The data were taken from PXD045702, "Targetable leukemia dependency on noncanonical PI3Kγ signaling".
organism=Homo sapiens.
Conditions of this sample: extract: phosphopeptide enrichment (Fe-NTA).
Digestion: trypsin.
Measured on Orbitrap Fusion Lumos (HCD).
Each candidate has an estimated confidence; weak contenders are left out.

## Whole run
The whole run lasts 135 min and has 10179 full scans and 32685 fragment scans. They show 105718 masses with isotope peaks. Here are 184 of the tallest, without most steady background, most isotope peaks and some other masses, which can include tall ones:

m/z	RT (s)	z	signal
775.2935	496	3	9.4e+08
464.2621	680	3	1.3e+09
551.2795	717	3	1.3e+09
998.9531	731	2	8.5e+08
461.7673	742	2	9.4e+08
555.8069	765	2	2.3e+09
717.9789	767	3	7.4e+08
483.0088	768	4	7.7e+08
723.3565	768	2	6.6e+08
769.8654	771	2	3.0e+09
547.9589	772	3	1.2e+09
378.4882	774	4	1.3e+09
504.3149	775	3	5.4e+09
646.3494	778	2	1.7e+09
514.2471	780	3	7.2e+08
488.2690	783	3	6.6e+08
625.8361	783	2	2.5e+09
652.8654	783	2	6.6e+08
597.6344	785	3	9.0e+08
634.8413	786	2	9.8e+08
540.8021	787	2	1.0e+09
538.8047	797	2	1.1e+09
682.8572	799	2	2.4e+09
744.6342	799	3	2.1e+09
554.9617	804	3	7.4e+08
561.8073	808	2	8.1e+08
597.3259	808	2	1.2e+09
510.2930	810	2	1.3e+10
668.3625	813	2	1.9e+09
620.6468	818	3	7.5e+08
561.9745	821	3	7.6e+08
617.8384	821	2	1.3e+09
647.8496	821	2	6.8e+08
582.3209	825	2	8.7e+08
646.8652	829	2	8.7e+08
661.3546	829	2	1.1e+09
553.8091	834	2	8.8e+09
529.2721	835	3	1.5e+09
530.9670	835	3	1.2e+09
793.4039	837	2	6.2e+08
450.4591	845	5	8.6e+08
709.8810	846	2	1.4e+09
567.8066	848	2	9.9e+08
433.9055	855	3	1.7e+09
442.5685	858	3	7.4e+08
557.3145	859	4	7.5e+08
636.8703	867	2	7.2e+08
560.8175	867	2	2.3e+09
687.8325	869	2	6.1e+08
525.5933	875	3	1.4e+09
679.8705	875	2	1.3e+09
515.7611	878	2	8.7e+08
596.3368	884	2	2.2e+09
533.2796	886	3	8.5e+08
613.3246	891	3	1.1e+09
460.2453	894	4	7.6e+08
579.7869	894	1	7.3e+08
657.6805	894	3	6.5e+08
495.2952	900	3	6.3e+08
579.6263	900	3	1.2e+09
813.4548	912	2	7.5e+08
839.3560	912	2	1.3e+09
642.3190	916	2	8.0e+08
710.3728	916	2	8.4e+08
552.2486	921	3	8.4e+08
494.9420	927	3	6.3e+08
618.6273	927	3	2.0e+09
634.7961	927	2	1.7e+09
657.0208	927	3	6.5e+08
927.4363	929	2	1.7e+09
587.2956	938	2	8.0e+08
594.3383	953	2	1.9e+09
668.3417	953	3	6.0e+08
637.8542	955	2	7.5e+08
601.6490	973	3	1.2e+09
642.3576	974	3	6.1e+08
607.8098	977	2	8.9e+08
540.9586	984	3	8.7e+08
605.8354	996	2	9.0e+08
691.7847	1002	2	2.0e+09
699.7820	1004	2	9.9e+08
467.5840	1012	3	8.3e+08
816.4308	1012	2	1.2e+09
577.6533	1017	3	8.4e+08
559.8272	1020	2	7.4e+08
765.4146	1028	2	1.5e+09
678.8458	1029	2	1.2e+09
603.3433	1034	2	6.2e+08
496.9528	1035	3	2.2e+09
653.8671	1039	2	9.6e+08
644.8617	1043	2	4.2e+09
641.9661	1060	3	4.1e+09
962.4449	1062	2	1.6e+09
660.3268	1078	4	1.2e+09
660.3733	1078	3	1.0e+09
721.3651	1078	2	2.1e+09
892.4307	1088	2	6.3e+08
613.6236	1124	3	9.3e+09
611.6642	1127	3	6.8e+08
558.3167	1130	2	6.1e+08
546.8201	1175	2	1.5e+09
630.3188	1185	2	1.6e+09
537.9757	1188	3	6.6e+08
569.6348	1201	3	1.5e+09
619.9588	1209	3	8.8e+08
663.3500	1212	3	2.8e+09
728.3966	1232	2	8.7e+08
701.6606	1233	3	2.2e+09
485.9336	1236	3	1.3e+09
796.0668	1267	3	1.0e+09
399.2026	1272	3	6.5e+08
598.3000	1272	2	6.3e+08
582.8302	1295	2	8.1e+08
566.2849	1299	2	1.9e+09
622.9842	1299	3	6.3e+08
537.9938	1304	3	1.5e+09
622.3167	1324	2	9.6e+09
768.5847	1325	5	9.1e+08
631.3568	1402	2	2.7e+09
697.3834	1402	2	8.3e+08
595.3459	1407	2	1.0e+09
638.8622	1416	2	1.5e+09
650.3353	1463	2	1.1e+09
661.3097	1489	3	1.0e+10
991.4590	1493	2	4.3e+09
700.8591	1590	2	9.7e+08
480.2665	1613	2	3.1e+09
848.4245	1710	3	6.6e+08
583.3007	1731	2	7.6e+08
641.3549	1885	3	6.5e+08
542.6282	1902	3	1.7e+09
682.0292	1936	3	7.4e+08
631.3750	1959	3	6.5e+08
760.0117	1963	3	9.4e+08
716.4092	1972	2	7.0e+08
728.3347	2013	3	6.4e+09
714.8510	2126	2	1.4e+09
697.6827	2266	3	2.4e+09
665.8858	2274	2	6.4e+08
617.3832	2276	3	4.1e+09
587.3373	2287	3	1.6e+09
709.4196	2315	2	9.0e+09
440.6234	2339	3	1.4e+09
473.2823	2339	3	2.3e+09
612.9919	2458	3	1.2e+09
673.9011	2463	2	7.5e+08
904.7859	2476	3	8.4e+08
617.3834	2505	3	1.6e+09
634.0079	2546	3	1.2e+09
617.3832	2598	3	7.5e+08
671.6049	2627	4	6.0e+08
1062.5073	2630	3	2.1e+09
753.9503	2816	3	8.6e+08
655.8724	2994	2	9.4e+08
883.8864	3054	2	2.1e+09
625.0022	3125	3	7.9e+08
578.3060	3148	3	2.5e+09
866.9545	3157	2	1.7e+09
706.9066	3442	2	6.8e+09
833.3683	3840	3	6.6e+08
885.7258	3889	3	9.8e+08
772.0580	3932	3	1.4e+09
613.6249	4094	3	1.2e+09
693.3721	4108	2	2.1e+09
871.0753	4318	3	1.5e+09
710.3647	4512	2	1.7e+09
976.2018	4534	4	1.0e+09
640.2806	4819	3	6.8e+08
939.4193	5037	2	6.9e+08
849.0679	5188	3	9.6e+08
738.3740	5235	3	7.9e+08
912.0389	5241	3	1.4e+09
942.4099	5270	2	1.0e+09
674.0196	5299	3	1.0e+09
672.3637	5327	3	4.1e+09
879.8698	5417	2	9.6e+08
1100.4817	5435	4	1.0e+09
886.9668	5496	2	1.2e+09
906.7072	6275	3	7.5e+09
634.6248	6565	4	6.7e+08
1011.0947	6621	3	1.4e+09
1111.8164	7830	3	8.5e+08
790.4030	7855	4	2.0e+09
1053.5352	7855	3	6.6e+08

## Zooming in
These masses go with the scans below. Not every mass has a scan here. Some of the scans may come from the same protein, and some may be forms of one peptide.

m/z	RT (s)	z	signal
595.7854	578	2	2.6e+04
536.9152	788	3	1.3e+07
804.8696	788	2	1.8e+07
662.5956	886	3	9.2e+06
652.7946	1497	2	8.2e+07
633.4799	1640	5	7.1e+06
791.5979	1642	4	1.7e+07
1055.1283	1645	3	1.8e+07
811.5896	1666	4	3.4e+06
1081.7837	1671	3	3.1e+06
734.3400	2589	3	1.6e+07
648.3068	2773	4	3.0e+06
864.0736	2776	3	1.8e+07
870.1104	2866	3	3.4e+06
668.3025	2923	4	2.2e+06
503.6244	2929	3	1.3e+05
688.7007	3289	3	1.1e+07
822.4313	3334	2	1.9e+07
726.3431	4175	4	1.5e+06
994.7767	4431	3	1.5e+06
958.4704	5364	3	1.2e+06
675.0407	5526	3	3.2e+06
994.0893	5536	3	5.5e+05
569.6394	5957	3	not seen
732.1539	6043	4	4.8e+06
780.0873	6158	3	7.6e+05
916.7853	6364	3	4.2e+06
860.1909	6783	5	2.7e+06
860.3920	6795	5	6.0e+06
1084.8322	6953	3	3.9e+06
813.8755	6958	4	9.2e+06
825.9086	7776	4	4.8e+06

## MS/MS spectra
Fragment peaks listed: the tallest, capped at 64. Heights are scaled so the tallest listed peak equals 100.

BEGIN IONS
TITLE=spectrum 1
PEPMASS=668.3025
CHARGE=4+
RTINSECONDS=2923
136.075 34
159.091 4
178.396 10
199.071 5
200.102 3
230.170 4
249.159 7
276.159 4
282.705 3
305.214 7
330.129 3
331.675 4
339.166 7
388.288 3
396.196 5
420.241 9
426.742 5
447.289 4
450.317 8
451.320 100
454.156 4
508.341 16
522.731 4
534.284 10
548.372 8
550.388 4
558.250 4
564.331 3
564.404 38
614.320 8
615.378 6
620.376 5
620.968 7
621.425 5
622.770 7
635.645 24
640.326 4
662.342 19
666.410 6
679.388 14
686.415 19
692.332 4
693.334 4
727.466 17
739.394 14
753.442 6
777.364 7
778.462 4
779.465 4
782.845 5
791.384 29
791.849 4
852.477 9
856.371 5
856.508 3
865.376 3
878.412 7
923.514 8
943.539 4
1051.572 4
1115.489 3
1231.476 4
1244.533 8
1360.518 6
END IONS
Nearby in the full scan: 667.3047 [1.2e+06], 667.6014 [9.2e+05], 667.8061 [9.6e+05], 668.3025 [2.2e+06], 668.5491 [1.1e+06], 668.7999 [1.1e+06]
Assignments: y1+ +K[+304.2071] at 451.320, y2+ +I at 564.404, y2++ at 282.705, y3+ +Y at 727.466, y4+ +E at 856.508, y5+ +S at 943.539, b1+ +[+304.2071]-D at 420.241, b2+ +N at 534.284, b3+ +Q at 662.342, b4+ +E at 791.384, b5+ +S at 878.412, b8+ +S[+79.9663]DA at 1231.476, b9+ +E at 1360.518, imm(Y) at 136.075, cleaved tag at 305.214
Best match: [+304.2071]-DNQESS[+79.9663]DAELS[+79.9663]SSEYIK[+304.2071] (prob. 0.45); [+304.2071]-DNQESS[+79.9663]DAELSS[+79.9663]SEYIK[+304.2071] (prob. 0.30); none of these (prob. 0.25)
Protein: Chromosome alignment-maintaining phosphoprotein 1 (CHAMP1, Q96JM3), if the peptide is right

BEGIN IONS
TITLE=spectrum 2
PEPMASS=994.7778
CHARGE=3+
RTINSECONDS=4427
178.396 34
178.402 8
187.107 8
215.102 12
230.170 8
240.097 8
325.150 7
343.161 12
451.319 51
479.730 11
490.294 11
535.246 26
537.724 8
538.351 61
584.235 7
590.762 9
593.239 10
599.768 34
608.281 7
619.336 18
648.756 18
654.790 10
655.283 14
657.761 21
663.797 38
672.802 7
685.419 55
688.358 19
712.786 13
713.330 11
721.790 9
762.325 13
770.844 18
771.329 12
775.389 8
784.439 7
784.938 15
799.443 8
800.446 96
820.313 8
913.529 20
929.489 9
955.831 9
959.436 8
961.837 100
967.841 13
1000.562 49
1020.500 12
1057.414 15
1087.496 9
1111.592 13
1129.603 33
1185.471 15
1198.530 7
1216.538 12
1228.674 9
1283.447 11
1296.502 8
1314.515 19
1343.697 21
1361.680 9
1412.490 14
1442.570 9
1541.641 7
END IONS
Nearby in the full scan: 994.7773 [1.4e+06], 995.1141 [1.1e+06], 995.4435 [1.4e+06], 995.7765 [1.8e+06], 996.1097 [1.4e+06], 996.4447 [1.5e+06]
Assignments: y1+ +K[+304.2071] at 451.319, y2+ +S at 538.351, y3+ +F at 685.419, y4+ +D at 800.446, y5+ +I at 913.529, y6+ +S at 1000.562, y7+ +E at 1129.603, y8+ +V at 1228.674, y9+ +D at 1343.697, b2+ +[+304.2071]-GQ at 490.294, b3+ +E at 619.336, b8+ at 1283.447, b9+ +E at 1412.490, y7-H2O+ at 1111.592, b4-H3PO4+ at 688.358, b5-H3PO4+ at 775.389, b7-H3PO4+ at 1057.414, b8-H3PO4+ at 1185.471, b9-H3PO4+ at 1314.515, b10-H3PO4+ at 1442.570, b11-H3PO4+ at 1541.641, int. VD-CO at 187.107, int. VD at 215.102, int. QVD at 343.161
Best match: [+304.2071]-GQES[+79.9663]SS[+79.9663]DQEQVDVESIDFSK[+304.2071] (prob. 0.65); [+304.2071]-GQESS[+79.9663]S[+79.9663]DQEQVDVESIDFSK[+304.2071] (prob. 0.30)
Protein: Chromosome alignment-maintaining phosphoprotein 1 (CHAMP1, Q96JM3)

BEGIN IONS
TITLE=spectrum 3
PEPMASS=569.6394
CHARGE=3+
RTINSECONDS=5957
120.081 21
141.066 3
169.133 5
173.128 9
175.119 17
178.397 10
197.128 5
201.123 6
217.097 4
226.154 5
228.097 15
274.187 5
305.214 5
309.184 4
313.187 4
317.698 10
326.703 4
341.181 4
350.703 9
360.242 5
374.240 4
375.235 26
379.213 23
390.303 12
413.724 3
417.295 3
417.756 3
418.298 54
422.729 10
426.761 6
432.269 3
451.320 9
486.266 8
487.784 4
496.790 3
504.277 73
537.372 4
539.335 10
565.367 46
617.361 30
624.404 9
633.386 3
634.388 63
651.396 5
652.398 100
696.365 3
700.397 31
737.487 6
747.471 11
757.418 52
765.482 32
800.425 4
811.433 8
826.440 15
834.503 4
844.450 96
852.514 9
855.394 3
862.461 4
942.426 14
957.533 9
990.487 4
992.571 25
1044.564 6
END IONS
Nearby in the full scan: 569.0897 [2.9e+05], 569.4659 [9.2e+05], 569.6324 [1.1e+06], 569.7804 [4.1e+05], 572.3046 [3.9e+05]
Assignments: y1+ +R at 175.119, y2+ +V at 274.187, y3+ +T at 375.235, y4+ +E at 504.277, y5+ +L at 617.361, y5++ at 309.184, y7+ +GT[+79.9663] at 855.394, y8+ +S at 942.426, b1+ +[+304.2071]-I at 418.298, b2+ +F at 565.367, b3+ +S at 652.398, b4+ +L at 765.482, b5+ +S at 852.514, y4-H2O+ at 486.266, y6-H3PO4+ at 700.397, y6-H3PO4++ at 350.703, y7-H3PO4+ at 757.418, y7-H3PO4++ at 379.213, y8-H3PO4+ at 844.450, y8-H3PO4++ at 422.729, y9-H3PO4+ at 957.533, y10-H3PO4+ at 1044.564, b3-H2O+ at 634.388, b4-H2O+ at 747.471, b5-H2O+ at 834.503, b7-H3PO4+ at 992.571, a1+ at 390.303, a2+ at 537.372, a3+ at 624.404, a4+ at 737.487, int. SL-CO at 173.128, int. SL at 201.123, imm(F) at 120.081, cleaved tag at 305.214
Best match: [+304.2071]-IFSLSGT[+79.9663]LETVR (prob. 0.99)
Protein: Polymerase delta-interacting protein 2 (POLDIP2, Q9Y2S7)

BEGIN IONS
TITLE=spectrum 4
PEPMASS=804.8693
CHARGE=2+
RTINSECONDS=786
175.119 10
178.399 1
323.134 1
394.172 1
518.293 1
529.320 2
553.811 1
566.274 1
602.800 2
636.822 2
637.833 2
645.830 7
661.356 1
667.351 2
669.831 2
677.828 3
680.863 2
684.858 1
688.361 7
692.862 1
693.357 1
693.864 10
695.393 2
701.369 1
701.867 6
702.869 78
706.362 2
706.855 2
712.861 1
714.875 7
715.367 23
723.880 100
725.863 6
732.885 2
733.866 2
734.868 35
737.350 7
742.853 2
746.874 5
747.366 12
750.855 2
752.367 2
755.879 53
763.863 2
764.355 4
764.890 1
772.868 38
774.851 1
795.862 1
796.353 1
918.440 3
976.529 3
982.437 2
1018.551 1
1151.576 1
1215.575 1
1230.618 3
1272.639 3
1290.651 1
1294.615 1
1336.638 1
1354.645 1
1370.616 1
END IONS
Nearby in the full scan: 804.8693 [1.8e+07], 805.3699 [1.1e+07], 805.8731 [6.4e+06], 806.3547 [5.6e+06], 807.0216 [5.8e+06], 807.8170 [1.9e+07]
Assignments: y1+ +R at 175.119, y4+ +PTR at 529.320, y10++ at 602.800, y6-H3PO4+ at 695.393, y9-H3PO4++ at 518.293, y10-H3PO4++ at 553.811, y12-H3PO4++ at 661.356, b7-CH4SO+ at 752.367, b9-H3PO4+ at 982.437, b12-H3PO4+ at 1336.638, b12-CH4SO+ at 1370.616, parent-H3PO4++ at 755.879, parent-CH4SO++ at 772.868, parent-H2O++ at 795.862, parent-NH3++ at 796.353
Best match: [+42.0106]-M[+15.9949]NTAPSRPS[+79.9663]PTRR (prob. 0.90); [+42.0106]-M[+15.9949]NTAPS[+79.9663]RPSPTRR (prob. 0.05)
Protein: Nuclear receptor coactivator 5 (NCOA5, Q9HCD5)

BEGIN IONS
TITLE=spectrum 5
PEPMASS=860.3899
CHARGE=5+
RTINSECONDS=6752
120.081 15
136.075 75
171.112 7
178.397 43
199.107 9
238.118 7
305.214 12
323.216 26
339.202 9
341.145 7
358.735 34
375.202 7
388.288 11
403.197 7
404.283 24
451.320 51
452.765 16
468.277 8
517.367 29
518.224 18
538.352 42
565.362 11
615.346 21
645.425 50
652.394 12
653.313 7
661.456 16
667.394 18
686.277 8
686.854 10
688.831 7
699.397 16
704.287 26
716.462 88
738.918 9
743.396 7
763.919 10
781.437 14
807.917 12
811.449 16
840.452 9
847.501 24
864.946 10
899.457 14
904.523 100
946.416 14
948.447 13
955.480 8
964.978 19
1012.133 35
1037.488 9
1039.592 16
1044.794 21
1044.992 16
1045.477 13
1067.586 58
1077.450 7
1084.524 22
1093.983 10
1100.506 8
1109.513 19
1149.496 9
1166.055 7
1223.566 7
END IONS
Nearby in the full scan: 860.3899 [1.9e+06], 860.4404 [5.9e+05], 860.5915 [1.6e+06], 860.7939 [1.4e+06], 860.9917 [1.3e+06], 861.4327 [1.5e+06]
Assignments: y1+ +K[+304.2071] at 451.320, y2+ +S at 538.352, y3+ +E at 667.394, y4+ +N at 781.437, y22+++ at 1077.450, b1+ +[+304.2071]-V at 404.283, b2+ +L at 517.367, b3+ +Q at 645.425, b4+ +A at 716.462, b5+ +M at 847.501, b6+ +G at 904.523, b7+ +Y at 1067.586, y7-H3PO4++ at 699.397, y8-H3PO4++ at 763.919, y10-H3PO4++ at 864.946, y11-H3PO4++ at 948.447, y13-H3PO4++ at 1093.983, a7+ at 1039.592, int. PT-CO at 171.112, int. PT at 199.107, int. PTGF at 403.197, int. PTGFD at 518.224, imm(F) at 120.081, imm(Y) at 136.075, cleaved tag at 305.214
Best match: [+304.2071]-VLQAMGYPTGFDADIEC[+57.0215]MS[+79.9663]SDEK[+304.2071]S[+79.9663]DNESK[+304.2071] isolated at M+1 (prob. 0.85); [+304.2071]-VLQAMGYPTGFDADIEC[+57.0215]MSS[+79.9663]DEK[+304.2071]S[+79.9663]DNESK[+304.2071] isolated at M+1 (prob. 0.10)
Protein: Spermatid perinuclear RNA-binding protein (STRBP, Q96SI9)

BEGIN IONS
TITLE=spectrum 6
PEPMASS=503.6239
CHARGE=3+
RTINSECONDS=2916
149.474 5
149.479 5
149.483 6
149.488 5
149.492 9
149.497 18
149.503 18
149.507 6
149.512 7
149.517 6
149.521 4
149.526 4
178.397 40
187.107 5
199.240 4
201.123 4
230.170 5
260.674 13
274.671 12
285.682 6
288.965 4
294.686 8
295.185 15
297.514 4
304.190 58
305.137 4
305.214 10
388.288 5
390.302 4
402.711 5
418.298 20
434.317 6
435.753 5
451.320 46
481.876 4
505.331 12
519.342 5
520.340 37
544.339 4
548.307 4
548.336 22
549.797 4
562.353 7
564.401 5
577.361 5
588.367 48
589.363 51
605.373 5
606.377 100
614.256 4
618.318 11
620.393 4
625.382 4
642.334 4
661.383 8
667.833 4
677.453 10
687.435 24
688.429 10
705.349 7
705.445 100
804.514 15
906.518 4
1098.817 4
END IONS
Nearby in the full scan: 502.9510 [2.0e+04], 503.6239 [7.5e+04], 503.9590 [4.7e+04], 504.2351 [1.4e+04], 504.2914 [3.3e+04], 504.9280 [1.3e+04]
Assignments: y1+ +K[+304.2071] at 451.320, y2+ +S[+79.9663] at 618.318, y3+ +S at 705.349, y4++ +V at 402.711, b1+ +[+304.2071]-I at 418.298, b2+ +S at 505.331, b3+ +T at 606.377, b4+ +V at 705.445, b5+ +V at 804.514, y2-H3PO4+ at 520.340, y2-H3PO4++ at 260.674, y3-H3PO4++ at 304.190, b3-H2O+ at 588.367, b4-H2O+ at 687.435, a1+ at 390.302, a4+ at 677.453, int. VS at 187.107, int. TV at 201.123, cleaved tag at 305.214
Best match: [+304.2071]-ISTVVSS[+79.9663]K[+304.2071] (prob. 0.99)
Protein: Signal recognition particle 14 kDa protein (SRP14, P37108)

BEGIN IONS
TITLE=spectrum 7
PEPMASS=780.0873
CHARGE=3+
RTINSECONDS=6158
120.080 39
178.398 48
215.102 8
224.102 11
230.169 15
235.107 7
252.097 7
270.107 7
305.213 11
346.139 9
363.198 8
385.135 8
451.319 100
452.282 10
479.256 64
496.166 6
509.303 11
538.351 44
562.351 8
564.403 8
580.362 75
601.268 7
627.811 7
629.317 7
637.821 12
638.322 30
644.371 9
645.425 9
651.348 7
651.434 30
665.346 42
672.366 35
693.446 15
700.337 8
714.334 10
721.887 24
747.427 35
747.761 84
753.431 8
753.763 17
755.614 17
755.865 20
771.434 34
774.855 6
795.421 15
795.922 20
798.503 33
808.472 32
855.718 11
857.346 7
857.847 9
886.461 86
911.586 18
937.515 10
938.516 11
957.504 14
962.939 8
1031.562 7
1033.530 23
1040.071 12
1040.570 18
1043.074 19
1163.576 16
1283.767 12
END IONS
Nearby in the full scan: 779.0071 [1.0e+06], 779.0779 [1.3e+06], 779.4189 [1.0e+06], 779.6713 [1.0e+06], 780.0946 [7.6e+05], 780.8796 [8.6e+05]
Assignments: y1+ +K[+304.2071] at 451.319, y2+ +S at 538.351, y3+ +L at 651.434, y4+ +F at 798.503, y5+ +L at 911.586, y8+ +PFQ at 1283.767, b10++ at 714.334, b7-H3PO4+ at 957.504, b7-H3PO4++ at 479.256, b10-H3PO4++ at 665.346, b11-H3PO4++ at 721.887, b12-H3PO4++ at 795.421, parent-H3PO4+++ at 747.427, imm(F) at 120.080, cleaved tag at 305.213, parent-H3PO4+++ isotope at 747.761, b12-H3PO4++ isotope at 795.922
Best match: [+304.2071]-DRPASGS[+79.9663]PFQLFLSK[+304.2071] (prob. 0.80); [+304.2071]-DRPAS[+79.9663]GSPFQLFLSK[+304.2071] (prob. 0.10)
Protein: E3 ubiquitin-protein ligase UHRF1 (UHRF1, Q96T88)

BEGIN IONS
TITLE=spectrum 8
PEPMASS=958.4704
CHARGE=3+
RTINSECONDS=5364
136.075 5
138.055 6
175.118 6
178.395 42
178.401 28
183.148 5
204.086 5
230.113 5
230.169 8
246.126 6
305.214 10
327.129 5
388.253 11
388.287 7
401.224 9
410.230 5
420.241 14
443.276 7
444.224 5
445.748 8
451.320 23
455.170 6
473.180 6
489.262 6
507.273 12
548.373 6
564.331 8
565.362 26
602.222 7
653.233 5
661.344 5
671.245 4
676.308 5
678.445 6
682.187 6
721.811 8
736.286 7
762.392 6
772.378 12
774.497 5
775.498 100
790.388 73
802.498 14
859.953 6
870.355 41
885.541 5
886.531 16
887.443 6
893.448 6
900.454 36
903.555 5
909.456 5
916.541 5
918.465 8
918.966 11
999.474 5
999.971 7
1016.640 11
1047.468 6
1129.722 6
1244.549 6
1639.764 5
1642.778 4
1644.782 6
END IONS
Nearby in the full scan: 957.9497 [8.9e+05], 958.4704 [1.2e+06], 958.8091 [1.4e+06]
Assignments: y1+ +K[+304.2071] at 451.320, y2+ +N at 565.362, y3+ +L at 678.445, y4+ +P at 775.498, y4++ at 388.253, y5+ +Q at 903.555, y6+ +L at 1016.640, y7+ +I at 1129.722, b1+ +[+304.2071]-D at 420.241, b2+ +S at 507.273, b4+ +PG at 661.344, b5+ +E at 790.388, b6+ +P at 887.443, b7+ +C[+57.0215] at 1047.468, y5-NH3+ at 886.531, b2-H2O+ at 489.262, b5-H2O+ at 772.378, b9-H3PO4+ at 1244.549, a5+ at 762.392, int. PC[+57.0215]S[+79.9663]QE at 682.187, cleaved tag at 305.214
Best match: [+304.2071]-DSPGEPC[+57.0215]S[+79.9663]QEC[+57.0215]IILQPLNK[+304.2071] (prob. 0.99)
Protein: DNA endonuclease RBBP8 (RBBP8, Q99708)

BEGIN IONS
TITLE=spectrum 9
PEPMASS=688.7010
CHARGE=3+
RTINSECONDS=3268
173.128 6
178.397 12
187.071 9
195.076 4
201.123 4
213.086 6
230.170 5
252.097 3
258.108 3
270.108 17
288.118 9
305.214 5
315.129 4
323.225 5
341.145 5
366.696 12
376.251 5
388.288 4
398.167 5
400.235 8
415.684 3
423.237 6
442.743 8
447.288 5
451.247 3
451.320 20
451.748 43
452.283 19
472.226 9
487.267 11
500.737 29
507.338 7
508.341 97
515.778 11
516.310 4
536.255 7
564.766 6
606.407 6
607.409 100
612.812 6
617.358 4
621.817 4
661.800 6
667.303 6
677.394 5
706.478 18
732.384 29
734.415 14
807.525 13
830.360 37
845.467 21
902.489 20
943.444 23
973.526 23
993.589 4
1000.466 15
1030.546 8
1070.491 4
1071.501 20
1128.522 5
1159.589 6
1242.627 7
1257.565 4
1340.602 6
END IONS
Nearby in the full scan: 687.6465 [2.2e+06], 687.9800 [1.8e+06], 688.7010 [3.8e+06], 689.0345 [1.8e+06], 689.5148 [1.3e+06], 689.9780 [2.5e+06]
Assignments: y1+ +K[+304.2071] at 451.320, y2+ +G at 508.341, y3+ +V at 607.409, y4+ +V at 706.478, y5+ +T at 807.525, y7+ +GE at 993.589, b1+ +[+304.2071]-A at 376.251, b2+ +A at 447.288, b5+ +S[+79.9663]TD at 830.360, b6+ +L at 943.444, b7+ +G at 1000.466, b8+ +A at 1071.501, b9+ +G at 1128.522, b10+ +E at 1257.565, b3-H3PO4+ at 516.310, b4-H3PO4+ at 617.358, b5-H3PO4+ at 732.384, b6-H3PO4+ at 845.467, b7-H3PO4+ at 902.489, b8-H3PO4+ at 973.526, b9-H3PO4+ at 1030.546, b10-H3PO4+ at 1159.589, b11-H2O+ at 1340.602, int. TV-CO at 173.128, int. GE at 187.071, int. TV at 201.123, int. AGE at 258.108, int. GET-H2O at 270.108, int. GET at 288.118, int. GAGE at 315.129, cleaved tag at 305.214
Best match: [+304.2071]-AAS[+79.9663]TDLGAGETVVGK[+304.2071] (prob. 0.85); [+304.2071]-AAST[+79.9663]DLGAGETVVGK[+304.2071] (prob. 0.15)
Protein: R3H domain-containing protein 1 (R3HDM1, Q15032)

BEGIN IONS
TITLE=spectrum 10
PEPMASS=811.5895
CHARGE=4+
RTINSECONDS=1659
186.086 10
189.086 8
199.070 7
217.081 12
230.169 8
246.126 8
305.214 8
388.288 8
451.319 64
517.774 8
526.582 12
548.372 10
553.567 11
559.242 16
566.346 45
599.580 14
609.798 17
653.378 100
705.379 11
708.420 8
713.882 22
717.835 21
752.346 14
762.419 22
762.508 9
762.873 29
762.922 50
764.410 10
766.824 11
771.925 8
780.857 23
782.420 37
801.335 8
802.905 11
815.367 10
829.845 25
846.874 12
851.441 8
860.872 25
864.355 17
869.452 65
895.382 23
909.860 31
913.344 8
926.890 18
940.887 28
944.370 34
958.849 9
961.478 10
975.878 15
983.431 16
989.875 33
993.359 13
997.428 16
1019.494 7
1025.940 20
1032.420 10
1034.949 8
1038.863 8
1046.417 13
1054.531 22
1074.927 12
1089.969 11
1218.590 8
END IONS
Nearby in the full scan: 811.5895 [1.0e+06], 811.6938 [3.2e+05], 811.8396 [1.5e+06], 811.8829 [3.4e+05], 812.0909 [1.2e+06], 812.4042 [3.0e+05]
Assignments: y1+ +K[+304.2071] at 451.319, y2+ +D at 566.346, y3+ +S at 653.378, y4+ +E at 782.420, y5+ +S at 869.452, y7+ +GQ at 1054.531, b3+ +[+304.2071]-ERD at 705.379, b6++ +SEL at 517.774, b10++ at 766.824, b13++ +S[+79.9663]GC[+57.0215] at 958.849, b14++ +C[+57.0215] at 1038.863, y4-H2O+ at 764.410, y5-H2O+ at 851.441, b8-H3PO4+ at 1218.590, b8-H3PO4++ at 609.798, b10-H3PO4++ at 717.835, b11-H3PO4++ at 801.335, b12-H3PO4++ at 829.845, b13-H3PO4++ at 909.860, b14-H3PO4++ at 989.875, b15-H3PO4++ at 1046.417, b16-H3PO4++ at 1074.927, int. GQ at 186.086, int. SE-CO at 189.086, int. SE-H2O at 199.070, int. SE at 217.081, cleaved tag at 305.214
Best match: [+304.2071]-ERDSELS[+79.9663]DTDS[+79.9663]GC[+57.0215]C[+57.0215]LGQSESDK[+304.2071] (prob. 0.90); [+304.2071]-ERDS[+79.9663]ELSDTDS[+79.9663]GC[+57.0215]C[+57.0215]LGQSESDK[+304.2071] (prob. 0.05)
Protein: E3 ubiquitin-protein ligase UHRF1 (UHRF1, Q96T88)

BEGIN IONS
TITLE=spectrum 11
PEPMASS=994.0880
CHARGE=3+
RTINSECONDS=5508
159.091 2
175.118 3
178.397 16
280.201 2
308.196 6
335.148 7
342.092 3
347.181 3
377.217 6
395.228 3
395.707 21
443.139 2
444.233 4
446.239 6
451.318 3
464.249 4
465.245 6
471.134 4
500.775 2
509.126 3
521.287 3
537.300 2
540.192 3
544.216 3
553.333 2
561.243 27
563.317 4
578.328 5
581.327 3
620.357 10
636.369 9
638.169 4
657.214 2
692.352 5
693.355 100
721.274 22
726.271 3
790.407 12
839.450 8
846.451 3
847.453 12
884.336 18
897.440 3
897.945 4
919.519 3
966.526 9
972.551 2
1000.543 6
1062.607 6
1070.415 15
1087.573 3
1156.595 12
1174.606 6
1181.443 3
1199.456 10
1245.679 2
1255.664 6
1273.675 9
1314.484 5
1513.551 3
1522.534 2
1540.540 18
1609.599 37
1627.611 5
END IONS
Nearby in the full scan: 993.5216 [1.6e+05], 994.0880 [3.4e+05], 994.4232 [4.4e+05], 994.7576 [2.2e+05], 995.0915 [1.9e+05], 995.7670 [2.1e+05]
Assignments: y1+ +R at 175.118, y2+ +C[+57.0215] at 335.148, y4+ +PE at 561.243, y5+ +C[+57.0215] at 721.274, y6+ +Y at 884.336, y7+ +W at 1070.415, y8+ +E at 1199.456, y9+ +D at 1314.484, b1+ +[+304.2071]-C[+57.0215] at 465.245, b2+ +L at 578.328, b3+ +D at 693.355, b4+ +P at 790.407, b6+ +PL at 1000.543, b7+ +S at 1087.573, b8+ +S at 1174.606, b9+ +V at 1273.675, y4-NH3+ at 544.216, y8-H2O+ at 1181.443, y12-H3PO4+ at 1609.599, b8-H2O+ at 1156.595, b9-H2O+ at 1255.664, a6+ at 972.551, a9+ at 1245.679, int. PPL at 308.196, int. PPLS at 395.228, int. PS[+79.9663]ED at 509.126, int. PPLSSV at 581.327, int. PS[+79.9663]EDE at 638.169, imm(W) at 159.091
Best match: [+304.2071]-C[+57.0215]LDPPLSSVPS[+79.9663]EDEWYC[+57.0215]PEC[+57.0215]R (prob. 0.98)
Protein: E3 ubiquitin-protein ligase UHRF1 (UHRF1, Q96T88)

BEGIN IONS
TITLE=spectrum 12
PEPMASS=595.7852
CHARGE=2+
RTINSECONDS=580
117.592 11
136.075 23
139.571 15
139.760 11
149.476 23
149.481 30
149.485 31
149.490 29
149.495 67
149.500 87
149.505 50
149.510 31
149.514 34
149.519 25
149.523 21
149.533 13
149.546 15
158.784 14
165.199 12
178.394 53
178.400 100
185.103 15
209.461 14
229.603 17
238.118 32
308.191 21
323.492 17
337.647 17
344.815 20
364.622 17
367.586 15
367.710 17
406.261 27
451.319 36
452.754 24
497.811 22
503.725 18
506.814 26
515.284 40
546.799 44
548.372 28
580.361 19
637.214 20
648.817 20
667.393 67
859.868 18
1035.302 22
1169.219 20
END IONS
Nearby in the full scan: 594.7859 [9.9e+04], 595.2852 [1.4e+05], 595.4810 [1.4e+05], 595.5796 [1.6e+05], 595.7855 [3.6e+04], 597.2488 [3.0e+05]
Assignments: -
Best match: no reliable match

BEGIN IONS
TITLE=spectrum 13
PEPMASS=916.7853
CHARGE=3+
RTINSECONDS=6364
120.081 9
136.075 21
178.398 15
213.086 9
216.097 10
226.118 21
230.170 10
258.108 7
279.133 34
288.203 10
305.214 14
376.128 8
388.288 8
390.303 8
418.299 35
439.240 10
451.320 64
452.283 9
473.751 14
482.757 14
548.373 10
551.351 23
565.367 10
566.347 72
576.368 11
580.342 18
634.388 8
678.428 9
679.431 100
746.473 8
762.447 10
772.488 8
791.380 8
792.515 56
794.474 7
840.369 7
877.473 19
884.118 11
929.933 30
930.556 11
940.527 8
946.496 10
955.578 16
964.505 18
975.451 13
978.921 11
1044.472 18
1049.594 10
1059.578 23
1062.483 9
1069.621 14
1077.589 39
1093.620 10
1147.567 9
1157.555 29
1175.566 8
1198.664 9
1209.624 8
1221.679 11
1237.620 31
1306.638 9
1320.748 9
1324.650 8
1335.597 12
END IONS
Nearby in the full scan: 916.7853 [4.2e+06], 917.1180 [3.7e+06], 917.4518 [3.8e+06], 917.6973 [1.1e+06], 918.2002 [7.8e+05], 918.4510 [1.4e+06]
Assignments: y1+ +K[+304.2071] at 451.320, y2+ +D at 566.347, y3+ +I at 679.431, y4+ +I at 792.515, y5+ +Y at 955.578, y6+ +N at 1069.621, y7+ +E at 1198.664, b1+ +[+304.2071]-I at 418.299, b2+ +F at 565.367, b5+ +S[+79.9663]QD at 975.451, b6+ +S at 1062.483, b7+ +L at 1175.566, b8+ +C[+57.0215] at 1335.597, b3-H3PO4+ at 634.388, b4-H3PO4+ at 762.447, b5-H3PO4+ at 877.473, b6-H3PO4+ at 964.505, b6-H2O+ at 1044.472, b7-H3PO4+ at 1077.589, b7-H2O+ at 1157.555, b8-H3PO4+ at 1237.620, b9-H3PO4+ at 1324.650, a1+ at 390.303, a7+ at 1147.567, int. SQ at 216.097, int. QE at 258.108, int. C[+57.0215]SQ at 376.128, imm(F) at 120.081, imm(Y) at 136.075, cleaved tag at 305.214
Best match: [+304.2071]-IFS[+79.9663]QDSLC[+57.0215]SQENYIIDK[+304.2071] (prob. 0.99)
Protein: R3H domain-containing protein 1 (R3HDM1, Q15032)

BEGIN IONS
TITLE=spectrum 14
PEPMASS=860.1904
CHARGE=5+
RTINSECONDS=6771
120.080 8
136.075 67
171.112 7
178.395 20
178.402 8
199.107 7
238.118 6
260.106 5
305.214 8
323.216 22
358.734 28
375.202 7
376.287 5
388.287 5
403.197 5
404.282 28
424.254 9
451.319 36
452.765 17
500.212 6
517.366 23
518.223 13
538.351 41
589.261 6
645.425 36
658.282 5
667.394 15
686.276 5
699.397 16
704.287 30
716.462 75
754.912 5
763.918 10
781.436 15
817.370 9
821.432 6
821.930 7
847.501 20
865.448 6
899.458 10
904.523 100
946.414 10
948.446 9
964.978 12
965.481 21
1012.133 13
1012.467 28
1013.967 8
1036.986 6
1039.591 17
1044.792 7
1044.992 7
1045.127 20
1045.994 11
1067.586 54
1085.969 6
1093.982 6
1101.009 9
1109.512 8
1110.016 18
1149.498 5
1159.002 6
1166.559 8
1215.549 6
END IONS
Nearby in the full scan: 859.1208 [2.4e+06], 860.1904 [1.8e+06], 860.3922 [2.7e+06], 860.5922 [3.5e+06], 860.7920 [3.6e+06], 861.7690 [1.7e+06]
Assignments: y1+ +K[+304.2071] at 451.319, y2+ +S at 538.351, y3+ +E at 667.394, y4+ +N at 781.436, b1+ +[+304.2071]-V at 404.282, b2+ +L at 517.366, b3+ +Q at 645.425, b4+ +A at 716.462, b5+ +M at 847.501, b6+ +G at 904.523, b7+ +Y at 1067.586, y6-H3PO4+ at 965.481, y7-H3PO4++ at 699.397, y8-H3PO4++ at 763.918, y9-H3PO4++ at 821.432, y11-H3PO4++ at 948.446, y12-H3PO4++ at 1013.967, y13-H3PO4++ at 1093.982, a1+ at 376.287, a7+ at 1039.591, int. PT-CO at 171.112, int. PT at 199.107, int. AMG at 260.106, int. PTGF at 403.197, int. PTGFD at 518.223, int. PTGFDA at 589.261, imm(F) at 120.080, imm(Y) at 136.075, cleaved tag at 305.214, y9-H3PO4++ isotope at 821.930
Best match: [+304.2071]-VLQAMGYPTGFDADIEC[+57.0215]MSS[+79.9663]DEK[+304.2071]S[+79.9663]DNESK[+304.2071] (prob. 0.55); [+304.2071]-VLQAMGYPTGFDADIEC[+57.0215]MS[+79.9663]SDEK[+304.2071]S[+79.9663]DNESK[+304.2071] (prob. 0.40)
Protein: Spermatid perinuclear RNA-binding protein (STRBP, Q96SI9)

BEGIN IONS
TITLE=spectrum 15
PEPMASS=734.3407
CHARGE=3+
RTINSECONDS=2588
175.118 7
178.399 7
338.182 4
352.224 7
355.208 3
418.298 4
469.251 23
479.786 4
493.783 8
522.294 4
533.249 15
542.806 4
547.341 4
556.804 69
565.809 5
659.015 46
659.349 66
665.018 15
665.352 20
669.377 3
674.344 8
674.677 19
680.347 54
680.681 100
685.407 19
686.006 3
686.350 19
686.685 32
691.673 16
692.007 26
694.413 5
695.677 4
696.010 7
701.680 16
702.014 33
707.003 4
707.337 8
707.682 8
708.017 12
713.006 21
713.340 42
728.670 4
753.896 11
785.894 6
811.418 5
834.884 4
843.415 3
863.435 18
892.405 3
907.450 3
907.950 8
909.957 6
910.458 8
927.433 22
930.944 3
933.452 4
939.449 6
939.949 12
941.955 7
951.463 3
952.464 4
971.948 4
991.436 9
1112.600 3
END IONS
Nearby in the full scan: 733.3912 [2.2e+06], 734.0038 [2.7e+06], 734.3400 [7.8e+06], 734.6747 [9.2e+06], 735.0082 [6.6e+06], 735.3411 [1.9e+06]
Assignments: y1+ +R at 175.118, y4+ +NPM[+15.9949] at 533.249, y8+ at 991.436, b1+ +[+304.2071]-I at 418.298, b2+ +E at 547.341, b3++ +R at 352.224, b6++ +PGE at 493.783, b7++ +G at 522.294, b12++ at 834.884, y3-CH4SO+ at 355.208, y4-CH4SO+ at 469.251, y8-CH4SO+ at 927.433, b8-H3PO4+ at 1112.600, b8-H3PO4++ at 556.804, b12-H3PO4++ at 785.894, parent-H3PO4+++ at 701.680, parent-CH4SO+++ at 713.006, parent-NH3+++ at 728.670, parent-H3PO4+++ isotope at 702.014, parent-CH4SO+++ isotope at 713.340
Best match: [+304.2071]-IERPGEGS[+79.9663]PM[+15.9949]VDNPM[+15.9949]R (prob. 0.99)
Protein: E3 ubiquitin-protein ligase UHRF1 (UHRF1, Q96T88)

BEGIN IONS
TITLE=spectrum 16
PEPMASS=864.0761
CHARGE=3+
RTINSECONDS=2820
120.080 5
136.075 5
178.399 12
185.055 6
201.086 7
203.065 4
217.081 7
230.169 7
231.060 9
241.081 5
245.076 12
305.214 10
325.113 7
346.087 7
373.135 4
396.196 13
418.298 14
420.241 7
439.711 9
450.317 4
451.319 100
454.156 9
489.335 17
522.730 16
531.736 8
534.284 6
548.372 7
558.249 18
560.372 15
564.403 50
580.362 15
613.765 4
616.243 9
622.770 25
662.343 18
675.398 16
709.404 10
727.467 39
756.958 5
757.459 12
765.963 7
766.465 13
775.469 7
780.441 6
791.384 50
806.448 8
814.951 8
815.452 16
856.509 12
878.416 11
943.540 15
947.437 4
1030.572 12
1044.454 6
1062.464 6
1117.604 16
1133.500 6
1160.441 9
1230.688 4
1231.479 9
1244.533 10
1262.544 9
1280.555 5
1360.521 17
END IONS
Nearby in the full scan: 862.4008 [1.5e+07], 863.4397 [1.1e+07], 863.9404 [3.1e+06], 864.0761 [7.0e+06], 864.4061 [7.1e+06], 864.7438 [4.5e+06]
Assignments: y1+ +K[+304.2071] at 451.319, y2+ +I at 564.403, y3+ +Y at 727.467, y4+ +E at 856.509, y5+ +S at 943.540, y6+ +S at 1030.572, y7+ +S at 1117.604, y8+ +L at 1230.688, b1+ +[+304.2071]-D at 420.241, b2+ +N at 534.284, b3+ +Q at 662.343, b4+ +E at 791.384, b5+ +S at 878.416, b7+ +S[+79.9663]D at 1160.441, b8+ +A at 1231.479, b9+ +E at 1360.521, b6-H3PO4+ at 947.437, b7-H3PO4+ at 1062.464, b8-H3PO4+ at 1133.500, b9-H3PO4+ at 1262.544, int. AE at 201.086, int. ES at 217.081, imm(Y) at 136.075, cleaved tag at 305.214
Best match: [+304.2071]-DNQESS[+79.9663]DAELSSSEYIK[+304.2071] (prob. 0.98)
Protein: Chromosome alignment-maintaining phosphoprotein 1 (CHAMP1, Q96JM3)

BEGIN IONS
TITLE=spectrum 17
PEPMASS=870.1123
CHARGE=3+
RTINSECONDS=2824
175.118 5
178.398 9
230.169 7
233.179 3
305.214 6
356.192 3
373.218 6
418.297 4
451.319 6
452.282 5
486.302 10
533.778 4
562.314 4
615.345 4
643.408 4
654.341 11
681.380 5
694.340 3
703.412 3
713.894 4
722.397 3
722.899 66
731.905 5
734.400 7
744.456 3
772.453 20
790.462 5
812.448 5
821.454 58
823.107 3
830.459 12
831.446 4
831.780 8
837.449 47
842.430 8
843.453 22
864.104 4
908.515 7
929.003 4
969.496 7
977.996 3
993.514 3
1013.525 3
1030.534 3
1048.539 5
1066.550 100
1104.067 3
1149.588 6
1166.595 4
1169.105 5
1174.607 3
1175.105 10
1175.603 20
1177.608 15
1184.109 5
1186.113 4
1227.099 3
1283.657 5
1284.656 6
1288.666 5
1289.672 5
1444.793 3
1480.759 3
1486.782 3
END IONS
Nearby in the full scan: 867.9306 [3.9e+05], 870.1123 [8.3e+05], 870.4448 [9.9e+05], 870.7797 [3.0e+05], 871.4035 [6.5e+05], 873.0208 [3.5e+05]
Assignments: y1+ +R at 175.118, y3+ +PT at 373.218, y4+ +L at 486.302, y5+ +E at 615.345, y8+ +PQE at 969.496, y9+ +P at 1066.550, y9++ at 533.778, y14++ at 977.996, b1+ +[+304.2071]-F at 452.282, b3+ +SD at 654.341, b7++ at 681.380, y3-NH3+ at 356.192, y9-H2O+ at 1048.539, y10-H3PO4+ at 1149.588, y14-H3PO4++ at 929.003, b8-H3PO4+ at 1444.793, b8-H3PO4++ at 722.899, parent-H3PO4+++ at 837.449, parent-H2O+++ at 864.104, int. PPQEEL at 694.340, cleaved tag at 305.214
Best match: [+304.2071]-FSDSTSK[+304.2071]T[+79.9663]PPQEELPTR (prob. 0.98)
Protein: DNA endonuclease RBBP8 (RBBP8, Q99708)

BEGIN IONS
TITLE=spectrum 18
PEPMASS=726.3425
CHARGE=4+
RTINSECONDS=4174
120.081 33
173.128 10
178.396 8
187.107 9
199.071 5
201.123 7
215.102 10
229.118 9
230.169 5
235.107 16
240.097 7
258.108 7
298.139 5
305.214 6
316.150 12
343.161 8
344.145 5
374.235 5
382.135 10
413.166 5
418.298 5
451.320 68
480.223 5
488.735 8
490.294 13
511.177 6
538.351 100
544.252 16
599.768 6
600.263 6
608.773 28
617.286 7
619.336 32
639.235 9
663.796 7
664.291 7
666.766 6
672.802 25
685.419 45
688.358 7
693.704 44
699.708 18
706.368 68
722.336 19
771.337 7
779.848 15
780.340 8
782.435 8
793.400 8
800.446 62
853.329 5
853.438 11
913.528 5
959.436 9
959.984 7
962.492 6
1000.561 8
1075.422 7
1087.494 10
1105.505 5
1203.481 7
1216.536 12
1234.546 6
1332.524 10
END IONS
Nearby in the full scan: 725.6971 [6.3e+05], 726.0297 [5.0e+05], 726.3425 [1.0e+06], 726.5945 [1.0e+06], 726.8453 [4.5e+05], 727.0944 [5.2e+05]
Assignments: y1+ +K[+304.2071] at 451.320, y2+ +S at 538.351, y3+ +F at 685.419, y4+ +D at 800.446, y5+ +I at 913.528, y6+ +S at 1000.561, b2+ +[+304.2071]-GQ at 490.294, b3+ +E at 619.336, b4+ +S at 706.368, b5+ +S at 793.400, b7+ +S[+79.9663]D at 1075.422, b8+ +Q at 1203.481, b9+ +E at 1332.524, y4-H2O+ at 782.435, b4-H2O+ at 688.358, b8-H3PO4+ at 1105.505, b9-H3PO4+ at 1234.546, int. SI-CO at 173.128, int. VD-CO at 187.107, int. SI at 201.123, int. VD at 215.102, int. VE at 229.118, int. FS at 235.107, int. QE-H2O at 240.097, int. QE at 258.108, int. VES-H2O at 298.139, int. VES at 316.150, int. QVD at 343.161, int. DVE at 344.145, imm(F) at 120.081, cleaved tag at 305.214
Best match: [+304.2071]-GQESSS[+79.9663]DQEQVDVESIDFSK[+304.2071] (prob. 0.90); [+304.2071]-GQESS[+79.9663]SDQEQVDVESIDFSK[+304.2071] (prob. 0.05)
Protein: Chromosome alignment-maintaining phosphoprotein 1 (CHAMP1, Q96JM3)

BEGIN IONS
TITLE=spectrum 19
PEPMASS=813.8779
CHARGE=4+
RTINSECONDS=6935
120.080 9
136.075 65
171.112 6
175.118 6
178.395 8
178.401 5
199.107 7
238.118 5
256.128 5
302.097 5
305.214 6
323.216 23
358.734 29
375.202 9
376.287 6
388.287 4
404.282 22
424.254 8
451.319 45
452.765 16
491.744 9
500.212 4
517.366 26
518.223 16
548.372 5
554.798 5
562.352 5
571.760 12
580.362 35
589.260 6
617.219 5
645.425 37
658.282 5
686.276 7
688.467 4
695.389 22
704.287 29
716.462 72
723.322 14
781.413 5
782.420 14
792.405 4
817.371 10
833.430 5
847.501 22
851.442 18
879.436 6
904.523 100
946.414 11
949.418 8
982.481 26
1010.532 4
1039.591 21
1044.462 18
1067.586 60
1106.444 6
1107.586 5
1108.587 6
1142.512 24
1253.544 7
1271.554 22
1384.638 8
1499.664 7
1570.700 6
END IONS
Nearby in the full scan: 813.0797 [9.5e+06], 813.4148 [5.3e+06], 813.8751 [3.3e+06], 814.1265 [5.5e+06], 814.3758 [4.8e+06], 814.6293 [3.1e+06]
Assignments: y1+ +K[+304.2071] at 451.319, y2+ +E at 580.362, y3+ +D at 695.389, y4+ +S at 782.420, y5+ +S[+79.9663] at 949.418, b1+ +[+304.2071]-V at 404.282, b2+ +L at 517.366, b3+ +Q at 645.425, b4+ +A at 716.462, b5+ +M at 847.501, b6+ +G at 904.523, b7+ +Y at 1067.586, y2-H2O+ at 562.352, y5-H3PO4+ at 851.442, y6-H3PO4+ at 982.481, y6-H3PO4++ at 491.744, y7-H3PO4+ at 1142.512, y7-H3PO4++ at 571.760, y8-H3PO4+ at 1271.554, y9-H3PO4+ at 1384.638, y10-H3PO4+ at 1499.664, y11-H3PO4+ at 1570.700, y16-H3PO4++ at 1044.462, a1+ at 376.287, a4+ at 688.467, a7+ at 1039.591, int. PT-CO at 171.112, int. PT at 199.107, int. PTG-H2O at 238.118, int. PTG at 256.128, int. DAD at 302.097, int. PTGFD at 518.223, int. PTGFDA at 589.260, imm(F) at 120.080, imm(Y) at 136.075, cleaved tag at 305.214
Best match: [+304.2071]-VLQAMGYPTGFDADIEC[+57.0215]MS[+79.9663]SDEK[+304.2071] (prob. 0.98)
Protein: Spermatid perinuclear RNA-binding protein (STRBP, Q96SI9)

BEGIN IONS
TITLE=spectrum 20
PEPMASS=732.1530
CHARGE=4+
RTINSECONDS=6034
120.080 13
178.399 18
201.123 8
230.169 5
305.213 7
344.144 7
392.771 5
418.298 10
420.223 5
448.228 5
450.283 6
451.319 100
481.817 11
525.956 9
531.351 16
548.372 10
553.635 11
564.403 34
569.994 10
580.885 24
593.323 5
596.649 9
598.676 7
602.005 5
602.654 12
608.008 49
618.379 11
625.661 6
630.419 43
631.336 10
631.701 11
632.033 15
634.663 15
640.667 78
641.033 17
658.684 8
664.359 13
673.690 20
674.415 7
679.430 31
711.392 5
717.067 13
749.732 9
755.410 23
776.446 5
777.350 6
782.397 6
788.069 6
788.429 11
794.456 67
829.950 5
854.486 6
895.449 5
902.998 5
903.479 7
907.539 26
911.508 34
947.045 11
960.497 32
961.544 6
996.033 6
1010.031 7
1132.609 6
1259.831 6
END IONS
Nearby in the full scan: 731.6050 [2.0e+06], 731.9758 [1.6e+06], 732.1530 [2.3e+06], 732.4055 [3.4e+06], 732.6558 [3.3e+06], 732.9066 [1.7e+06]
Assignments: y1+ +K[+304.2071] at 451.319, y2+ +I at 564.403, y3+ +D at 679.430, y4+ +D at 794.456, y5+ +L at 907.539, b1+ +[+304.2071]-I at 418.298, b4++ +PLR at 392.771, b10++ at 788.429, b10+++ at 525.956, b12++ +TE at 903.479, b12+++ at 602.654, b13++ +N at 960.497, b13+++ at 640.667, b14++ +V at 1010.031, b14+++ at 673.690, b16+++ +LD at 749.732, b17+++ +D at 788.069, y4-H2O+ at 776.446, b8-H3PO4++ at 618.379, b11-H2O++ at 829.950, b12-H3PO4++ at 854.486, b13-H3PO4++ at 911.508, b17-H3PO4++ at 1132.609, int. LDD at 344.144, cleaved tag at 305.213
Best match: [+304.2071]-IPLRPRES[+79.9663]LETENVLDDIK[+304.2071] (prob. 0.99)
Protein: DNA endonuclease RBBP8 (RBBP8, Q99708)

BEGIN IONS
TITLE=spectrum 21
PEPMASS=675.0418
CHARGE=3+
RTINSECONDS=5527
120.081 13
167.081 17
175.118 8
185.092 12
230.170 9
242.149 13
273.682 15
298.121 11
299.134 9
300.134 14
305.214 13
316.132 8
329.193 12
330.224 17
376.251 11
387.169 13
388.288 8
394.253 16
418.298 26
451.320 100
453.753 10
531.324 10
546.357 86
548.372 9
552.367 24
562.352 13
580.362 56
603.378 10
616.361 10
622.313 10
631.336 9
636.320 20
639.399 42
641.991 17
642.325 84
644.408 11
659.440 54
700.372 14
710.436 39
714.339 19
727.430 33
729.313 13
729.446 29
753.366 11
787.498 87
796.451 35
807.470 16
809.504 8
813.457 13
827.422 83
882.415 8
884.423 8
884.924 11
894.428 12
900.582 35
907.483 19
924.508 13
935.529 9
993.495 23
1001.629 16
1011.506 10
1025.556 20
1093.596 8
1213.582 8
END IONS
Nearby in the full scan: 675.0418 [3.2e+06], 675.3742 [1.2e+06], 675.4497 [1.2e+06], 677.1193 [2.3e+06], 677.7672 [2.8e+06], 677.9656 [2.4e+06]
Assignments: y1+ +K[+304.2071] at 451.320, y2+ +E at 580.362, y3+ +F at 727.430, y4+ +S[+79.9663] at 894.428, b1+ +[+304.2071]-I at 418.298, b2+ +Q at 546.357, b3+ +I at 659.440, b4+ +Q at 787.498, b5+ +L at 900.582, b6+ +T at 1001.629, y2-H2O+ at 562.352, y4-H3PO4+ at 796.451, y5-H3PO4+ at 924.508, y6-H3PO4+ at 1025.556, int. QI at 242.149, imm(F) at 120.081, cleaved tag at 305.214
Best match: [+304.2071]-IQIQLTQS[+79.9663]FEK[+304.2071] (prob. 0.99)
Protein: R3H domain-containing protein 1 (R3HDM1, Q15032)

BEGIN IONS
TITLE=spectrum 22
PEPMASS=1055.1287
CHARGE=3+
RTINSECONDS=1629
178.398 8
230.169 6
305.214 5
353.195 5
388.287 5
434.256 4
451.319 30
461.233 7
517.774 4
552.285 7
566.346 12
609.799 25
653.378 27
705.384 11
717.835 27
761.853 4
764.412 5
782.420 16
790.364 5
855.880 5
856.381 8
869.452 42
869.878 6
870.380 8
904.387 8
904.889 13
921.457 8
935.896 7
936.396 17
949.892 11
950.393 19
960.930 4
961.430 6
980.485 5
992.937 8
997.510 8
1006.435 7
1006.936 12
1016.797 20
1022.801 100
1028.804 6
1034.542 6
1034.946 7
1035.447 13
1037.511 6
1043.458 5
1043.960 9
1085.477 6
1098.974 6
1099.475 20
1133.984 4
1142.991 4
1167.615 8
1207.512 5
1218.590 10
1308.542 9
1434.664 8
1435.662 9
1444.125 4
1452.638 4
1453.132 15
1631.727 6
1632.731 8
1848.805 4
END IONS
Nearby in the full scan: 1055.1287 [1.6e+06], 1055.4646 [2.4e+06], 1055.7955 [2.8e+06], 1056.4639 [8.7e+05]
Relative to scan 10, this peptide measures about 79.96 Da lighter. Shared peaks include scan 10's b3+, b6++, y1+, y2+, y3+, y4+ and y5+.
Assignments: y1+ +K[+304.2071] at 451.319, y2+ +D at 566.346, y3+ +S at 653.378, y4+ +E at 782.420, y5+ +S at 869.452, y6+ +Q at 997.510, y8+ +LG at 1167.615, y12+ at 1631.727, b1+ +[+304.2071]-E at 434.256, b3+ +RD at 705.384, b3++ at 353.195, b5+ +SE at 921.457, b5++ at 461.233, b6+ +L at 1034.542, b6++ at 517.774, y4-H2O+ at 764.412, y6-NH3+ at 980.485, y7-NH3+ at 1037.511, b7-H3PO4++ at 552.285, b8-H3PO4+ at 1218.590, b8-H3PO4++ at 609.799, b10-H3PO4+ at 1434.664, b10-H3PO4++ at 717.835, b13-H3PO4++ at 869.878, b14-H3PO4++ at 949.892, b15-H3PO4++ at 1006.435, b16-H3PO4++ at 1034.946, b17-H3PO4++ at 1098.974, cleaved tag at 305.214, b13-H3PO4++ isotope at 870.380, b14-H3PO4++ isotope at 950.393, b15-H3PO4++ isotope at 1006.936, b16-H3PO4++ isotope at 1035.447, b10-H3PO4+ isotope at 1435.662, y12+ isotope at 1632.731
Best match: [+304.2071]-ERDSELS[+79.9663]DTDSGC[+57.0215]C[+57.0215]LGQSESDK[+304.2071] (prob. 0.99)
Protein: E3 ubiquitin-protein ligase UHRF1 (UHRF1, Q96T88)

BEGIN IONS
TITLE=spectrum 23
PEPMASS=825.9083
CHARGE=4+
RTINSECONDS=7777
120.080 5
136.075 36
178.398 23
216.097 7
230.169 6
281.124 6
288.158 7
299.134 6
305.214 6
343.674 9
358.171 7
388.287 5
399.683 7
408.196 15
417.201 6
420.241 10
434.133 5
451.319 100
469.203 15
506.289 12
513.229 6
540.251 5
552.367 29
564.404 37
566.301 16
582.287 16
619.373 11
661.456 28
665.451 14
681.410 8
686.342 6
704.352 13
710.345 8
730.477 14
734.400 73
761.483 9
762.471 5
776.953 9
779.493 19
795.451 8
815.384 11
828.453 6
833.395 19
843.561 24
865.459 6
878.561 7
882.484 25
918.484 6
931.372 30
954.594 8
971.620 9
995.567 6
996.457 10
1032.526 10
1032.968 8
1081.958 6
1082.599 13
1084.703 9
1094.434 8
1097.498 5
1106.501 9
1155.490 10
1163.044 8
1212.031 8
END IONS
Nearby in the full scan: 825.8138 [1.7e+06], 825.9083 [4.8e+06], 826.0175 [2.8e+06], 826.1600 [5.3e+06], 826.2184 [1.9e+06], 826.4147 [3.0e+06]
Assignments: y1+ +K[+304.2071] at 451.319, y2+ +L at 564.404, y3+ +T at 665.451, y4+ +N at 779.493, y5+ +V at 878.561, b1+ +[+304.2071]-D at 420.241, b5+ at 931.372, b6+ +Y at 1094.434, b16++ at 1081.958, b17++ +F at 1155.490, b18++ +L at 1212.031, y4-H2O+ at 761.483, y4-NH3+ at 762.471, b4-H3PO4+ at 704.352, b5-H3PO4+ at 833.395, b6-H3PO4+ at 996.457, b7-H3PO4+ at 1097.498, b16-H3PO4++ at 1032.968, b17-H3PO4++ at 1106.501, b18-H3PO4++ at 1163.044, int. NT at 216.097, imm(F) at 120.080, imm(Y) at 136.075, cleaved tag at 305.214
Best match: [+304.2071]-DSS[+79.9663]QEYTDSTGIDLHEFLVNTLK[+304.2071] (prob. 0.55); [+304.2071]-DS[+79.9663]SQEYTDSTGIDLHEFLVNTLK[+304.2071] (prob. 0.45)
Protein: R3H domain-containing protein 1 (R3HDM1, Q15032) (or a close relative)

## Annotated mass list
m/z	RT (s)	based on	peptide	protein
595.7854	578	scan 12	unlabelled	-
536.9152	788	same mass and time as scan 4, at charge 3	[+42.0106]-M[+15.9949]NTAPSRPS[+79.9663]PTRR (site uncertain)	NCOA5
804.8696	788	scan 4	[+42.0106]-M[+15.9949]NTAPSRPS[+79.9663]PTRR (site uncertain)	NCOA5
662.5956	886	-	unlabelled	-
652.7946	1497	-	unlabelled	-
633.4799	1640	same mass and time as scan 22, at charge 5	[+304.2071]-ERDSELS[+79.9663]DTDSGC[+57.0215]C[+57.0215]LGQSESDK[+304.2071]	UHRF1
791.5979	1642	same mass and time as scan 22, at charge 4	[+304.2071]-ERDSELS[+79.9663]DTDSGC[+57.0215]C[+57.0215]LGQSESDK[+304.2071]	UHRF1
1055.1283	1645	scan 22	[+304.2071]-ERDSELS[+79.9663]DTDSGC[+57.0215]C[+57.0215]LGQSESDK[+304.2071]	UHRF1
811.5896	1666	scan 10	[+304.2071]-ERDSELS[+79.9663]DTDS[+79.9663]GC[+57.0215]C[+57.0215]LGQSESDK[+304.2071] (site uncertain)	UHRF1
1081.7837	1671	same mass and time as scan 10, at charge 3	[+304.2071]-ERDSELS[+79.9663]DTDS[+79.9663]GC[+57.0215]C[+57.0215]LGQSESDK[+304.2071] (site uncertain)	UHRF1
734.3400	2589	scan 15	[+304.2071]-IERPGEGS[+79.9663]PM[+15.9949]VDNPM[+15.9949]R	UHRF1
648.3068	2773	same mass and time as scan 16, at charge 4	[+304.2071]-DNQESS[+79.9663]DAELSSSEYIK[+304.2071]	CHAMP1
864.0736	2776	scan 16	[+304.2071]-DNQESS[+79.9663]DAELSSSEYIK[+304.2071]	CHAMP1
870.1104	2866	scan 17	[+304.2071]-FSDSTSK[+304.2071]T[+79.9663]PPQEELPTR	RBBP8
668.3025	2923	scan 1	[+304.2071]-DNQESS[+79.9663]DAELS[+79.9663]SSEYIK[+304.2071] (only a guess)	CHAMP1, if the peptide is right
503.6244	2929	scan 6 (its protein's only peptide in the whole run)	[+304.2071]-ISTVVSS[+79.9663]K[+304.2071]	SRP14 (rests on one peptide)
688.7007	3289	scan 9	[+304.2071]-AAS[+79.9663]TDLGAGETVVGK[+304.2071] (site uncertain)	R3HDM1
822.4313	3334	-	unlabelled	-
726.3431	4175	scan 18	[+304.2071]-GQESSS[+79.9663]DQEQVDVESIDFSK[+304.2071] (site uncertain)	CHAMP1
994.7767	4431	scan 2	[+304.2071]-GQES[+79.9663]SS[+79.9663]DQEQVDVESIDFSK[+304.2071] (site uncertain)	CHAMP1
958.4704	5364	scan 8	[+304.2071]-DSPGEPC[+57.0215]S[+79.9663]QEC[+57.0215]IILQPLNK[+304.2071]	RBBP8
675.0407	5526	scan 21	[+304.2071]-IQIQLTQS[+79.9663]FEK[+304.2071]	R3HDM1
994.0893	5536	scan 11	[+304.2071]-C[+57.0215]LDPPLSSVPS[+79.9663]EDEWYC[+57.0215]PEC[+57.0215]R	UHRF1
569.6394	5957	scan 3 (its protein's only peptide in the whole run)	[+304.2071]-IFSLSGT[+79.9663]LETVR	POLDIP2 (rests on one peptide)
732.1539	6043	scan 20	[+304.2071]-IPLRPRES[+79.9663]LETENVLDDIK[+304.2071]	RBBP8
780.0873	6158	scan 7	[+304.2071]-DRPASGS[+79.9663]PFQLFLSK[+304.2071] (site uncertain)	UHRF1
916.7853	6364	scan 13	[+304.2071]-IFS[+79.9663]QDSLC[+57.0215]SQENYIIDK[+304.2071]	R3HDM1
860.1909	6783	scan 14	[+304.2071]-VLQAMGYPTGFDADIEC[+57.0215]MSS[+79.9663]DEK[+304.2071]S[+79.9663]DNESK[+304.2071] (site uncertain)	STRBP
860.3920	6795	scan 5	[+304.2071]-VLQAMGYPTGFDADIEC[+57.0215]MS[+79.9663]SDEK[+304.2071]S[+79.9663]DNESK[+304.2071] isolated at M+1 (site uncertain)	STRBP
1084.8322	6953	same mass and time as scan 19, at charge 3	[+304.2071]-VLQAMGYPTGFDADIEC[+57.0215]MS[+79.9663]SDEK[+304.2071]	STRBP
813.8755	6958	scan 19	[+304.2071]-VLQAMGYPTGFDADIEC[+57.0215]MS[+79.9663]SDEK[+304.2071]	STRBP
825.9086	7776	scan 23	[+304.2071]-DSS[+79.9663]QEYTDSTGIDLHEFLVNTLK[+304.2071] (site uncertain)	R3HDM1 (or a close relative)

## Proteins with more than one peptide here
- Scans 2, 16 and 18: 2 peptides of Chromosome alignment-maintaining phosphoprotein 1 (CHAMP1, Q96JM3). These scans cover residues 622-638 and 648-667 of its 812 residues. Scan 1 may belong here too.
- Scans 5, 14 and 19: 2 peptides of Spermatid perinuclear RNA-binding protein (STRBP, Q96SI9). These scans cover residues 447-475 of its 672 residues.
- Scans 7, 10, 11, 15 and 22: 4 peptides of E3 ubiquitin-protein ligase UHRF1 (UHRF1, Q96T88). These scans cover residues 85-106, 280-295, 344-364 and 703-717 of its 793 residues.
- Scans 8, 17 and 20: 3 peptides of DNA endonuclease RBBP8 (RBBP8, Q99708). These scans cover residues 308-324, 548-566 and 586-604 of its 897 residues.
- Scans 9, 13, 21 and 23: 4 peptides of R3H domain-containing protein 1 (R3HDM1, Q15032). These scans cover residues 104-114, 140-162, 297-313 and 971-985 of its 1099 residues. 1 of the peptides could also come from a close relative.